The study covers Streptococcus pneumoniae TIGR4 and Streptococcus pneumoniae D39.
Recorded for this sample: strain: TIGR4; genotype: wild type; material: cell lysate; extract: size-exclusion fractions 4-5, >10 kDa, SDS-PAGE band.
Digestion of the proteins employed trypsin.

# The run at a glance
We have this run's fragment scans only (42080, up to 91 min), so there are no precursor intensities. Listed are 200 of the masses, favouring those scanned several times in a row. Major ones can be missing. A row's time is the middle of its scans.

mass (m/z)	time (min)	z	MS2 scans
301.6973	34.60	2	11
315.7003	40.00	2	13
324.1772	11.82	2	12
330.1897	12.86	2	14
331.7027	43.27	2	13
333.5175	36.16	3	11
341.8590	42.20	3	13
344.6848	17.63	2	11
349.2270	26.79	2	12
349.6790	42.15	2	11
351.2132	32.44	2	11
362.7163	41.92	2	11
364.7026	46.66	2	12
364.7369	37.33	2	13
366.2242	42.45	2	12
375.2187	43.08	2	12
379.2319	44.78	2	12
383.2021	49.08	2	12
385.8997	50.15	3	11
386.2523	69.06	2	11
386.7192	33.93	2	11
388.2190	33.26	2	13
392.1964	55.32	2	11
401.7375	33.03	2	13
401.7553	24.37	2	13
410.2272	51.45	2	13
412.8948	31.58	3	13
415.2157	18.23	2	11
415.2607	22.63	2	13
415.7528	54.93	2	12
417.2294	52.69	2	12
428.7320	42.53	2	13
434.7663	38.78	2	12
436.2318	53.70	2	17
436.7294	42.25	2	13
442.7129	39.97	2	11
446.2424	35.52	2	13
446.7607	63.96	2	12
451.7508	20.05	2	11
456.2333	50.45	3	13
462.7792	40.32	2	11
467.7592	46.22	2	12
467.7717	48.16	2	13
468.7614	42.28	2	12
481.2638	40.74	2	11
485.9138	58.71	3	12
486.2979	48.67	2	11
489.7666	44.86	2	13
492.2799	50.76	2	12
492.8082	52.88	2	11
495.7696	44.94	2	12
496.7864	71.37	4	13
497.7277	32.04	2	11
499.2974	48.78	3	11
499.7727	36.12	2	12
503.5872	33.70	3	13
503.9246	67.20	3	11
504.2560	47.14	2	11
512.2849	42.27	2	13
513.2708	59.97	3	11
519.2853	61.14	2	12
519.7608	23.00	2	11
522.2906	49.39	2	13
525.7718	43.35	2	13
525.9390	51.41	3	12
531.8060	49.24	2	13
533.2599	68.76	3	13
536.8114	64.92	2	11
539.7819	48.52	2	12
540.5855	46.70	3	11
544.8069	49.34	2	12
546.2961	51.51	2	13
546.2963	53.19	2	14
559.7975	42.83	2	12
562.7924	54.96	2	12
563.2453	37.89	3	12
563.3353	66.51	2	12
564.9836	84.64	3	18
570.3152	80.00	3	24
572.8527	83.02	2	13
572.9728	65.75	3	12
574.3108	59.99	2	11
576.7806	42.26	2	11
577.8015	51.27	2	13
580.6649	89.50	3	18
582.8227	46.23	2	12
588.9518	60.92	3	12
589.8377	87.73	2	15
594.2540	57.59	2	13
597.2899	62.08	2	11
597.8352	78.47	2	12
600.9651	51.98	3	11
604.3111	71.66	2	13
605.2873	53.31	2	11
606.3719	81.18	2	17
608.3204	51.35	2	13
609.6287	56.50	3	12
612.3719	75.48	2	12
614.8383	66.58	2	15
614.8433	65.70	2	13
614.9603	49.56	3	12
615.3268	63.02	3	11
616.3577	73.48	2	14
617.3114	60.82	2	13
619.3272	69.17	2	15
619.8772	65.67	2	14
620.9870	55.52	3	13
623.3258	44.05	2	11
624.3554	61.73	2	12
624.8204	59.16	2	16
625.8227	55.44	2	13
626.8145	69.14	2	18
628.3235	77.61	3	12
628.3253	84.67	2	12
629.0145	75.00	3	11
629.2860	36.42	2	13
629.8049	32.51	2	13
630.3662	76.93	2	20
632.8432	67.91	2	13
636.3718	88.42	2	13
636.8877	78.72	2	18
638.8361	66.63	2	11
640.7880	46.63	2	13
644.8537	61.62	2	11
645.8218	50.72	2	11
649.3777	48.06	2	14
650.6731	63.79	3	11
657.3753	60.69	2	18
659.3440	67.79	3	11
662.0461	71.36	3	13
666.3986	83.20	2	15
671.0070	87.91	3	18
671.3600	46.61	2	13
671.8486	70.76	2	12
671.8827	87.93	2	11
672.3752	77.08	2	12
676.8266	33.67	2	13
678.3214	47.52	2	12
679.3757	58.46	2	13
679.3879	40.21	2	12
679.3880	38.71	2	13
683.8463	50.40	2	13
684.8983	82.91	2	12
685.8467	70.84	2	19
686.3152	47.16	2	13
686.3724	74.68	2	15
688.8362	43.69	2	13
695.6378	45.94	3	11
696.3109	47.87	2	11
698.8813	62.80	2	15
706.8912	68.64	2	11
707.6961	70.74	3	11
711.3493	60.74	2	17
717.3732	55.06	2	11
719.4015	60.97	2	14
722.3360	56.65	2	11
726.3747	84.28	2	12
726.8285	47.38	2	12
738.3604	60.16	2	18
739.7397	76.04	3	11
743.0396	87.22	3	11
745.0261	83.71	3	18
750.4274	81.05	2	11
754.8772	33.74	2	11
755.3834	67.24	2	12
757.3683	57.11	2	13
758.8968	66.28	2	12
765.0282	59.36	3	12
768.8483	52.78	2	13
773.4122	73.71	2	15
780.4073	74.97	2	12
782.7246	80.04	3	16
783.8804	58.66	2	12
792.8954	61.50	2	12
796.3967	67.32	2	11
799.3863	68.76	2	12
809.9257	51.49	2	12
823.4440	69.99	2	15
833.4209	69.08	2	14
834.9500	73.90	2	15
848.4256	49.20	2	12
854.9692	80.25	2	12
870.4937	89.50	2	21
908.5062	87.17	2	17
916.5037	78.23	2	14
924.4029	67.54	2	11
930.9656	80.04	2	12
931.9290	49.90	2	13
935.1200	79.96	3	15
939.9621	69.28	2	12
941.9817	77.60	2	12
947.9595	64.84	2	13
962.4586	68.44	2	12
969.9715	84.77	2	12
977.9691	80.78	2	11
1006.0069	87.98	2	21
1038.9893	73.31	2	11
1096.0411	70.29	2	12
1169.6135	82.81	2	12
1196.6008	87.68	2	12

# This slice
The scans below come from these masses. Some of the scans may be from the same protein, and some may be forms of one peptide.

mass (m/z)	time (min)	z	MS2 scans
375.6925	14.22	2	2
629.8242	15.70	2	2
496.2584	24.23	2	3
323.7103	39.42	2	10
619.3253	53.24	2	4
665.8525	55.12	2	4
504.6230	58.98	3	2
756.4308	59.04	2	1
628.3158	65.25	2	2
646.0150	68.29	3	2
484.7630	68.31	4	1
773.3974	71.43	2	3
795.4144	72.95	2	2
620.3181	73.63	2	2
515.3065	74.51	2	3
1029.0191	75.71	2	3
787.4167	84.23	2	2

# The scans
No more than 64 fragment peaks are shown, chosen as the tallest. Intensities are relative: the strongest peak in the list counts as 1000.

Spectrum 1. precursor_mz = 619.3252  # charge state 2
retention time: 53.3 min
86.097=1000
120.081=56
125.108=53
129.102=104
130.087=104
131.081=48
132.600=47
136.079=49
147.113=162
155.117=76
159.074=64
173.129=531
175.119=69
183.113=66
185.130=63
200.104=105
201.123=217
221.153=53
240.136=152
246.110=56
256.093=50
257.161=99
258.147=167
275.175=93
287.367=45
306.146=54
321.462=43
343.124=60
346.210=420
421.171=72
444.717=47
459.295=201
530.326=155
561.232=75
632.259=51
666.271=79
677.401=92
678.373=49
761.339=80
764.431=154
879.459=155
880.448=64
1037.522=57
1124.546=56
Fragment annotation: y1+ +K at 147.113, y2+ +Q at 275.175, y3+ +A at 346.210, y4+ +I at 459.295, y5+ +A at 530.326, y6+ +F at 677.401, y7+ +S at 764.431, y8+ +D at 879.459, y10+ +GT at 1037.522, y11+ +S at 1124.546, b2+ +LS at 201.123, b3+ +G at 258.147, y1-H2O+ at 129.102, y1-NH3+ at 130.087, y2-H2O+ at 257.161, b2-H2O+ at 183.113, b3-H2O+ at 240.136, b8-H2O+ at 761.339, a2+ at 173.129, int AI at 185.130, int AQ at 200.104, int SGT at 246.110, int SFA at 306.146, int DSFA at 421.171, imm(L/I) at 86.097, imm(F) at 120.081
What it could be:
#1 LSGTDSFAIAQK, almost certain
Source protein: tRNA modification GTPase MnmE (mnmE, Q04KR8)

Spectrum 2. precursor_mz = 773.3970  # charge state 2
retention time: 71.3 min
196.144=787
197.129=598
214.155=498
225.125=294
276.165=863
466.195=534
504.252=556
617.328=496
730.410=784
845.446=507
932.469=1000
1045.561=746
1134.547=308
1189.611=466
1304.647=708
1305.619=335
Fragment annotation: y2+ +TR at 276.165, y4+ +NN at 504.252, y5+ +I at 617.328, y6+ +L at 730.410, y7+ +D at 845.446, y8+ +S at 932.469, y9+ +L at 1045.561, y11+ +GS at 1189.611, y12+ +D at 1304.647, b2-NH3+ at 225.125, a2+ at 214.155
What it could be:
#1 QLDGSLSDLINNTR, almost certain
Source protein: tRNA modification GTPase MnmE (mnmE, Q04KR8)

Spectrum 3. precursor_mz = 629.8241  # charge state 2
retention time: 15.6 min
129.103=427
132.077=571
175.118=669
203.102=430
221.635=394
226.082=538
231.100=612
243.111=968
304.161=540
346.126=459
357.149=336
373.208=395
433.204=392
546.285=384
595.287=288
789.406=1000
Fragment annotation: y1+ +R at 175.118, y2+ +E at 304.161, y3+ +E at 433.204, y4+ +I at 546.285, y6+ +DK at 789.406, b2+ +NQ at 243.111, b3+ +N at 357.149, b2-NH3+ at 226.082
What it could be:
#1 NQNIDKIEER, almost certain
Source protein: tRNA modification GTPase MnmE (mnmE, Q04KR8)

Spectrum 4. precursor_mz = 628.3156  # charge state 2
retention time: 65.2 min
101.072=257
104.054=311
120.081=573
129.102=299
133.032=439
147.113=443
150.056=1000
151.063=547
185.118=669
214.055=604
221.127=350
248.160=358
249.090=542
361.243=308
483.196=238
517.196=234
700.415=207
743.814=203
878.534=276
Fragment annotation: y1+ +K at 147.113, y2+ +T at 248.160, y3+ +L at 361.243, b2+ +TM[Oxidation] at 249.090, y1-H2O+ at 129.102, imm(Q) at 101.072, imm(M) at 104.054, imm(F) at 120.081
What it could be:
#1 TM[Oxidation]EFEQLLTK, highly likely
Source protein: tRNA modification GTPase MnmE (mnmE, Q04KR8)

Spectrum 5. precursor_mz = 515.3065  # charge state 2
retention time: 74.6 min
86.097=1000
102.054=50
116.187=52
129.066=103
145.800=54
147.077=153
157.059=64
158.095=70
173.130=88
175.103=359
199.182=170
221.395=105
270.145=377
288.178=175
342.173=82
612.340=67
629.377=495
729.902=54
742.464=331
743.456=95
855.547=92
Fragment annotation: y5+ at 629.377, y6+ +L at 742.464, y7+ +L at 855.547, y1-NH3+ at 158.095, y5-NH3+ at 612.340, b2-H2O+ at 157.059, b3-H2O+ at 270.145, a2+ at 147.077, imm(L/I) at 86.097
What it could be:
#1 SSLLNNLLR, about even
#2 SSILNNLLR, about even
The sequence fits with Ile and with Leu.
Source protein: tRNA modification GTPase MnmE (mnmE, Q04KR8)

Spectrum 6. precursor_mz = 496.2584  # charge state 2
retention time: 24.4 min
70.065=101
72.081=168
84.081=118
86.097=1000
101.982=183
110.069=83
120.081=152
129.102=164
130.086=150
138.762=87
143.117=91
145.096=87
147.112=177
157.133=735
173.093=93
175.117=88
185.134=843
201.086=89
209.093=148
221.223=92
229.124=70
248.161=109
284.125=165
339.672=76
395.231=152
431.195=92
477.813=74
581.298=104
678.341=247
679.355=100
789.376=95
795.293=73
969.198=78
Fragment annotation: y1+ +K at 147.112, y2+ +T at 248.161, y3+ +F at 395.231, y5+ +GE at 581.298, y6+ +P at 678.341, y6++ at 339.672, y1-H2O+ at 129.102, y1-NH3+ at 130.086, y7-H2O+ at 789.376, y8-NH3++ at 431.195, a2+ at 157.133, int AE-CO at 173.093, int AE at 201.086, int EPG at 284.125, imm(P) at 70.065, imm(K-NH3) at 84.081, imm(L/I) at 86.097, imm(F) at 120.081
What it could be:
#1 LAEPGEFTK, almost certain
Source protein: tRNA modification GTPase MnmE (mnmE, Q04KR8)

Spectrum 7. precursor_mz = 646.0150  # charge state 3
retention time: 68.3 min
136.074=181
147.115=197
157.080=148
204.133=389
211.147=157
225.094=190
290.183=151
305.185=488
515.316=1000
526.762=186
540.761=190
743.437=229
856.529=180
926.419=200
Fragment annotation: y1+ +K at 147.115, y2+ +G at 204.133, y3+ +T at 305.185, y5+ +PL at 515.316, y7+ +ID at 743.437, y8+ +I at 856.529, b10++ at 540.761, b9-NH3+ at 926.419, int PL at 211.147, imm(Y) at 136.074
What it could be:
#1 VASHTLNYGHIIDPLTGK, highly likely
Source protein: tRNA modification GTPase MnmE (mnmE, Q04KR8)

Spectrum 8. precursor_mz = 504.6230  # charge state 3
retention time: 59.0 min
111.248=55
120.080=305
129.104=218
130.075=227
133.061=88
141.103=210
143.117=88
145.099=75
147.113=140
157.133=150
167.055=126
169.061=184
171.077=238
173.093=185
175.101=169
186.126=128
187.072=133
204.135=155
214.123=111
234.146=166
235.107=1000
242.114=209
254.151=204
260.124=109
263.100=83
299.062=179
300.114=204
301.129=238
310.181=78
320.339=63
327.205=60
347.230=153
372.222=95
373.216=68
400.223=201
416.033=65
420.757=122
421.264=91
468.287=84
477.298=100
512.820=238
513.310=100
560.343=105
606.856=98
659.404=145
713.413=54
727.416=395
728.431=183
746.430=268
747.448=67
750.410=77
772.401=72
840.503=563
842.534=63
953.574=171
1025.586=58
Fragment annotation: y1+ +K at 147.113, y2+ +G at 204.135, y7+ at 727.416, y8+ +I at 840.503, y8++ at 420.757, y9+ +I at 953.574, y9++ at 477.298, y10++ +A at 512.820, y12++ +ST at 606.856, b2+ +EG at 187.072, y1-H2O+ at 129.104, y4-NH3+ at 400.223, b2-H2O+ at 169.061, int STA-H2O at 242.114, int STA at 260.124
What it could be:
#1 EGISTAIIGRPNVGK, almost certain
Source protein: tRNA modification GTPase MnmE (mnmE, Q04KR8)

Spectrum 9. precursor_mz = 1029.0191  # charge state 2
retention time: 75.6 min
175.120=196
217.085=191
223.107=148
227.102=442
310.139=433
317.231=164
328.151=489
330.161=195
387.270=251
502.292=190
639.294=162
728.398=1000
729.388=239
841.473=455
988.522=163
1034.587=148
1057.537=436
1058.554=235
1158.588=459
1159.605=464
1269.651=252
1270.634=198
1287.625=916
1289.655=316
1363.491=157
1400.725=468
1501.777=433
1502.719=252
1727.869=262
Fragment annotation: y1+ +R at 175.120, y3+ +VI at 387.270, y4+ +D at 502.292, y6+ +PE at 728.398, y7+ +L at 841.473, y9+ +SE at 1057.537, y10+ +T at 1158.588, y11+ +E at 1287.625, y12+ +I at 1400.725, y13+ +T at 1501.777, y15+ +PE at 1727.869, b2+ +TD at 217.085, b3+ +L at 330.161, y11-H2O+ at 1269.651, y11-NH3+ at 1270.634, b6-H2O+ at 639.294, int PE at 227.102, int PET-H2O at 310.139, int PET at 328.151
What it could be:
#1 TDLPETIETSELPEDVIR, almost certain
Source protein: a variant or close relative of tRNA modification GTPase MnmE (mnmE, Q04KR8)

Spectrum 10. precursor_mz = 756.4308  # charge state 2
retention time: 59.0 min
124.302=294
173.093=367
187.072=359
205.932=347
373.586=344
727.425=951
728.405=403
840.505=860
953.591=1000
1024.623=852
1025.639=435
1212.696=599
Same neutral mass as scan 8, in a different charge state and at about the same time. Shared peaks include scan 8's b2+, y7+, y8+ and y9+.
Fragment annotation: y7+ at 727.425, y8+ +I at 840.505, y9+ +I at 953.591, y10+ +A at 1024.623, y12+ +ST at 1212.696, b2+ +EG at 187.072, int TA at 173.093
What it could be:
#1 EGISTAIIGRPNVGK, highly likely
Source protein: tRNA modification GTPase MnmE (mnmE, Q04KR8)

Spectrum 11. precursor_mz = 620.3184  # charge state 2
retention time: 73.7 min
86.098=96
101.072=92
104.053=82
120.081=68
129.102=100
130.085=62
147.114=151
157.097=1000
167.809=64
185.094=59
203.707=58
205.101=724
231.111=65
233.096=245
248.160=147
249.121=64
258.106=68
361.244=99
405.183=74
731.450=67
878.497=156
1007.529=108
Against scan 4, the neutral mass is about 15.99 Da lighter. Recurring here: that scan's y1+, y2+ and y3+. Moved by the same mass: that scan's b2+ to 233.096.
Fragment annotation: y1+ +K at 147.114, y2+ +T at 248.160, y3+ +L at 361.244, y7+ at 878.497, y8+ +E at 1007.529, b2+ +TM at 233.096, y1-H2O+ at 129.102, y1-NH3+ at 130.085, a2+ at 205.101, int EQ at 258.106, imm(L/I) at 86.098, imm(Q) at 101.072, imm(M) at 104.053, imm(F) at 120.081
What it could be:
#1 TMEFEQLLTK, almost certain
Source protein: tRNA modification GTPase MnmE (mnmE, Q04KR8)

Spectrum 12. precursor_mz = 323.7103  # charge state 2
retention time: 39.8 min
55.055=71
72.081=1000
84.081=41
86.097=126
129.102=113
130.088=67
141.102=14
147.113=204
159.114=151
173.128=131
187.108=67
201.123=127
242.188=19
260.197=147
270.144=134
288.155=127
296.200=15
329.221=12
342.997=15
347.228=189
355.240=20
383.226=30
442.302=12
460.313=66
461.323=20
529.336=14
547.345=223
Fragment annotation: nothing assigned
What it could be: no confident match

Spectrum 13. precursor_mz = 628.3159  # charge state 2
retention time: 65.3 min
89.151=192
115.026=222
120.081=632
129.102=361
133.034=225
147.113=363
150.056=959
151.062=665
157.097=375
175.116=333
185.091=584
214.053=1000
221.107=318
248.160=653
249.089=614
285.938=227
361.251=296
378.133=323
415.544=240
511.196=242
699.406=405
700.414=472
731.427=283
The same precursor as scan 4 and at about the same time. Recurring here: scan 4's b2+, y1+, y2+ and y3+.
Fragment annotation: y1+ +K at 147.113, y2+ +T at 248.160, y3+ +L at 361.251, y6+ +EQL at 731.427, b2+ +TM[Oxidation] at 249.089, b3+ +E at 378.133, y1-H2O+ at 129.102, b2-CH4SO+ at 185.091, imm(F) at 120.081
What it could be:
#1 TM[Oxidation]EFEQLLTK, almost certain
Source protein: tRNA modification GTPase MnmE (mnmE, Q04KR8)

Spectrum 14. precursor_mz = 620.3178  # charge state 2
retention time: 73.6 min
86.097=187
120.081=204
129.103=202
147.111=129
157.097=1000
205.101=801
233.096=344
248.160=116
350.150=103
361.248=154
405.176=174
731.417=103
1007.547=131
Same precursor as scan 11 and at about the same time. Shared peaks include scan 11's b2+, y1+, y2+, y3+ and y8+.
Fragment annotation: y1+ +K at 147.111, y2+ +T at 248.160, y3+ +L at 361.248, y6+ +EQL at 731.417, y8+ +EF at 1007.547, b2+ +TM at 233.096, y1-H2O+ at 129.103, a2+ at 205.101, int FEQ at 405.176, imm(L/I) at 86.097, imm(F) at 120.081
What it could be:
#1 TMEFEQLLTK, almost certain
Source protein: tRNA modification GTPase MnmE (mnmE, Q04KR8)

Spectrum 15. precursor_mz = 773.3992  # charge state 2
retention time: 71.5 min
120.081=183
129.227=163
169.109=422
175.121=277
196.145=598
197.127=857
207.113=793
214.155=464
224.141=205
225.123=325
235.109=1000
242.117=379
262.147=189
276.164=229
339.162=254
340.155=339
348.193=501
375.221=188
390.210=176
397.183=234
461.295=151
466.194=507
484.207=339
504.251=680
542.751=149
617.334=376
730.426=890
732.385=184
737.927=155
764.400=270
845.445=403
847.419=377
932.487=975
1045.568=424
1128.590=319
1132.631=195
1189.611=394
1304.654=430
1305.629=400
The same precursor as scan 2 and at about the same time. The peaks in common include that scan's y4+, y5+, y6+, y7+, y8+, y9+, y11+ and y12+.
Fragment annotation: y1+ +R at 175.121, y2+ +T at 276.164, y3+ +N at 390.210, y4+ +N at 504.251, y5+ +I at 617.334, y6+ +L at 730.426, y7+ +D at 845.445, y8+ +S at 932.487, y9+ +L at 1045.568, y11+ +GS at 1189.611, y12+ +D at 1304.654, b2-H2O+ at 224.141, b2-NH3+ at 225.123, b3-H2O+ at 339.162, b3-NH3+ at 340.155, b5-NH3+ at 484.207, a2+ at 214.155, p-H2O++ at 764.400
What it could be:
#1 QLDGSLSDLINNTR, almost certain
Source protein: tRNA modification GTPase MnmE (mnmE, Q04KR8)

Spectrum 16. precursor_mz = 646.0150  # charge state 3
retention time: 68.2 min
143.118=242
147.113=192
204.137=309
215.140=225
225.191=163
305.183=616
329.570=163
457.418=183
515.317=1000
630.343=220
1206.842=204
The same precursor as scan 7 and at about the same time. Recurring here: that scan's y1+, y2+, y3+ and y5+.
Fragment annotation: y1+ +K at 147.113, y2+ +G at 204.137, y3+ +T at 305.183, y5+ +PL at 515.317, y6+ +D at 630.343, a2+ at 143.118, int TL at 215.140
What it could be:
#1 VASHTLNYGHIIDPLTGK, highly likely
Source protein: tRNA modification GTPase MnmE (mnmE, Q04KR8)

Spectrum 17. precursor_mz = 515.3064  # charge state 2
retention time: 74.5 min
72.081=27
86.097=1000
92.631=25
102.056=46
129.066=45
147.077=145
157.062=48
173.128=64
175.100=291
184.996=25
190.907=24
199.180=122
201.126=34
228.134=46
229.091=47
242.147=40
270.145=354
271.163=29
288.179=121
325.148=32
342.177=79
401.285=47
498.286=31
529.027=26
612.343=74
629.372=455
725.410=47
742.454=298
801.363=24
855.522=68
Fragment annotation: y3+ +LLR at 401.285, y5+ +NN at 629.372, y6+ +L at 742.454, y5-NH3+ at 612.343, b2-H2O+ at 157.062, b3-H2O+ at 270.145, a2+ at 147.077, int LN at 228.134, int NN at 229.091, int LNN at 342.177, imm(L/I) at 86.097
What it could be:
#1 SSLLNNLLR, about even
#2 SSILNNLLR, about even
The sequence fits with Ile and with Leu.
Source protein: tRNA modification GTPase MnmE (mnmE, Q04KR8)

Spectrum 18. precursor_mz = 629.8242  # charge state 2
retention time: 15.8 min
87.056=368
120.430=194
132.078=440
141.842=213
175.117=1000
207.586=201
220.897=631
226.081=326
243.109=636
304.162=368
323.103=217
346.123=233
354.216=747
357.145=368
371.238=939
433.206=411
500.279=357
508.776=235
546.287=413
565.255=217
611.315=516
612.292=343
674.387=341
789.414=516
The same precursor as scan 3 and at about the same time. Recurring here: that scan's b2+, b3+, y1+, y2+, y3+, y4+ and y6+.
Fragment annotation: y1+ +R at 175.117, y2+ +E at 304.162, y3+ +E at 433.206, y4+ +I at 546.287, y5+ +K at 674.387, y6+ +D at 789.414, y8++ +NI at 508.776, b2+ +NQ at 243.109, b3+ +N at 357.145, b2-NH3+ at 226.081, a1+ at 87.056
What it could be:
#1 NQNIDKIEER, almost certain
Source protein: tRNA modification GTPase MnmE (mnmE, Q04KR8)

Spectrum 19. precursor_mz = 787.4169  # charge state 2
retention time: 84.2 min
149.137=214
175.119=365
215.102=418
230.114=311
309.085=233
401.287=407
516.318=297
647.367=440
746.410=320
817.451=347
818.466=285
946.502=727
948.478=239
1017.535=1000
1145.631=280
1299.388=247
Fragment annotation: y1+ +R at 175.119, y3+ +II at 401.287, y4+ +D at 516.318, y6+ +VM at 746.410, y7+ +A at 817.451, y8+ +E at 946.502, y9+ +A at 1017.535, b2+ +VD at 215.102, int TQ at 230.114
What it could be:
#1 VDLTQAEAVMDIIR, almost certain
Source protein: tRNA modification GTPase MnmE (mnmE, Q04KR8)

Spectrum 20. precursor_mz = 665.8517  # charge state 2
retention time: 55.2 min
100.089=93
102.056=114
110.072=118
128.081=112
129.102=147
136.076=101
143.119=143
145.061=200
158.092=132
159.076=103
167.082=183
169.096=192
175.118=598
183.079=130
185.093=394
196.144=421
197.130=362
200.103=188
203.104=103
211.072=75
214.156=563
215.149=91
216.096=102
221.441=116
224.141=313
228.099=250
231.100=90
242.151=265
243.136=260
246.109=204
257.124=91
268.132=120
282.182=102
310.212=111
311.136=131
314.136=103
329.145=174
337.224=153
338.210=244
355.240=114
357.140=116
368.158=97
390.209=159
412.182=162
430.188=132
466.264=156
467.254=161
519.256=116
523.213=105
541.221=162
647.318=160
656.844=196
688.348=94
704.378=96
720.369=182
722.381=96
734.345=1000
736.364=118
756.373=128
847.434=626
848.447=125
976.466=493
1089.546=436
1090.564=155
Fragment annotation: y1+ +R at 175.118, y3+ +TN at 390.209, y4+ +E at 519.256, y5+ +Q at 647.318, y6+ +S at 734.345, y7+ +I at 847.434, y8+ +E at 976.466, y9+ +L at 1089.546, b2+ +QL at 242.151, b3+ +L at 355.240, y1-NH3+ at 158.092, b2-H2O+ at 224.141, b3-H2O+ at 337.224, b3-NH3+ at 338.210, b4-H2O+ at 466.264, b4-NH3+ at 467.254, a2+ at 214.156, p-H2O++ at 656.844, int ET-CO at 203.104, int ET at 231.100, int LE at 243.136, imm(E) at 102.056
What it could be:
#1 QLLEISQETNR, almost certain
Source protein: a variant or close relative of tRNA modification GTPase MnmE (mnmE, Q04KR8)

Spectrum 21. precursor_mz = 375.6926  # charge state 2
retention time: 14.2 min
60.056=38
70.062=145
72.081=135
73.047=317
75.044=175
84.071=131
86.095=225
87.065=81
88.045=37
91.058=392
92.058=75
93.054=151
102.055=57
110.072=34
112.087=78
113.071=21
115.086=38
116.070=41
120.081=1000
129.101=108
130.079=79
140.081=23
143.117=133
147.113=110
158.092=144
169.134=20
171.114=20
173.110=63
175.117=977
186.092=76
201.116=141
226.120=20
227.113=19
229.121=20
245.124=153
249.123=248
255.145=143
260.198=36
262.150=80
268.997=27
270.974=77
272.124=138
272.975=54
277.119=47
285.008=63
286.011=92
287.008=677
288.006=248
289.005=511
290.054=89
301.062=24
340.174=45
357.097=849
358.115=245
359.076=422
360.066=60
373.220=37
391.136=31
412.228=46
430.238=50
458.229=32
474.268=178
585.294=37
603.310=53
Fragment annotation: nothing assigned
What it could be: unidentified

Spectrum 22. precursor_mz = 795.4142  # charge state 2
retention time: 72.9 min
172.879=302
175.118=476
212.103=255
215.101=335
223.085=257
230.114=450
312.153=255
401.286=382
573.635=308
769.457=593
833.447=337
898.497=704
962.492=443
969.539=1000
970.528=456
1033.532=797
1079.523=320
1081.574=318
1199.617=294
Against scan 19, the neutral mass is about 15.99 Da heavier. The peaks in common include that scan's b2+, y1+ and y3+. Shifted by that mass: that scan's y7+ to 833.447, y8+ to 962.492, y9+ to 1033.532.
Fragment annotation: y1+ +R at 175.118, y3+ +II at 401.286, y7+ at 833.447, y8+ +E at 962.492, y9+ +A at 1033.532, b2+ +VD at 215.101, y7-CH4SO+ at 769.457, y8-CH4SO+ at 898.497
What it could be:
#1 VDLTQAEAVM[Oxidation]DIIR, highly likely
Source protein: tRNA modification GTPase MnmE (mnmE, Q04KR8)

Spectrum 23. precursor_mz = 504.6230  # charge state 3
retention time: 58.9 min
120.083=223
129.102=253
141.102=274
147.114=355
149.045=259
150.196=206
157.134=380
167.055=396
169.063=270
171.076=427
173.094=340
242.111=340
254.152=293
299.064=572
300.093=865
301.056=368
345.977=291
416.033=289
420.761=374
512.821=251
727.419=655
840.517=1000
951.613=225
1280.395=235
Same precursor as scan 8 and at about the same time. The peaks in common include that scan's y1+, y7+, y8+, y8++ and y10++.
Fragment annotation: y1+ +K at 147.114, y7+ at 727.419, y8+ +I at 840.517, y8++ at 420.761, y10++ +AI at 512.821, y1-H2O+ at 129.102, b2-H2O+ at 169.063
What it could be:
#1 EGISTAIIGRPNVGK, highly likely
Source protein: tRNA modification GTPase MnmE (mnmE, Q04KR8)

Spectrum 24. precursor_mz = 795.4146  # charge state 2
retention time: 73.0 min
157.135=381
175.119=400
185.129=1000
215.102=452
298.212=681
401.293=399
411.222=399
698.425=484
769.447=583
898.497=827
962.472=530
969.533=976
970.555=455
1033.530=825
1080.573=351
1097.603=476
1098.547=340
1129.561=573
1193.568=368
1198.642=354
Same precursor as scan 22 and at about the same time. Recurring here: scan 22's b2+, y1+, y3+ and y9+.
Fragment annotation: y1+ +R at 175.119, y3+ +II at 401.293, y9+ at 1033.530, b2+ +VD at 215.102, y6-CH4SO+ at 698.425, y8-CH4SO+ at 898.497, y9-CH4SO+ at 969.533, y11-CH4SO+ at 1198.642, b4-H2O+ at 411.222
What it could be:
#1 VDLTQAEAVM[Oxidation]DIIR, highly likely
Source protein: tRNA modification GTPase MnmE (mnmE, Q04KR8)

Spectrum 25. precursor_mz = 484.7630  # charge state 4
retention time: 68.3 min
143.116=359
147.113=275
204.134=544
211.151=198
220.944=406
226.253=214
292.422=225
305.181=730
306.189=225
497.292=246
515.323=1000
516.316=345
Same neutral mass as scan 7, in a different charge state and at about the same time. The peaks in common include that scan's y1+, y2+, y3+ and y5+.
Fragment annotation: y1+ +K at 147.113, y2+ +G at 204.134, y3+ +T at 305.181, y5+ +PL at 515.323, y9++ at 497.292, a2+ at 143.116
What it could be:
#1 VASHTLNYGHIIDPLTGK, highly likely
Source protein: tRNA modification GTPase MnmE (mnmE, Q04KR8)

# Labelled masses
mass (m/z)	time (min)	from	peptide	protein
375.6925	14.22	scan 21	no label	-
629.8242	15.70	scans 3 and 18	NQNIDKIEER	mnmE
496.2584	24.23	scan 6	LAEPGEFTK	mnmE
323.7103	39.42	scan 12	no label	-
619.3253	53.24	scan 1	LSGTDSFAIAQK	mnmE
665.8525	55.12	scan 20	QLLEISQETNR	a variant or close relative of mnmE
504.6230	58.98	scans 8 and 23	EGISTAIIGRPNVGK	mnmE
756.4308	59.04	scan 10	EGISTAIIGRPNVGK	mnmE
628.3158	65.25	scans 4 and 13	TM[Oxidation]EFEQLLTK	mnmE
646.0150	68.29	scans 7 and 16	VASHTLNYGHIIDPLTGK	mnmE
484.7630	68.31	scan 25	VASHTLNYGHIIDPLTGK	mnmE
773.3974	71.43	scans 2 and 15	QLDGSLSDLINNTR	mnmE
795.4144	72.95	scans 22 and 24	VDLTQAEAVM[Oxidation]DIIR	mnmE
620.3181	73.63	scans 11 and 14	TMEFEQLLTK	mnmE
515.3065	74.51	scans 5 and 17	SSLLNNLLR (I or L uncertain)	mnmE
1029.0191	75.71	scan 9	TDLPETIETSELPEDVIR	a variant or close relative of mnmE
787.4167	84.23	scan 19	VDLTQAEAVMDIIR	mnmE

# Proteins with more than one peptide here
- Scans 1, 2, 3, 4, 5, 6, 7, 8, 9, 10, 11, 13, 14, 15, 16, 17, 18, 19, 20, 22, 23, 24 and 25: 11 peptides of tRNA modification GTPase MnmE (mnmE, Q04KR8) or of its close relatives.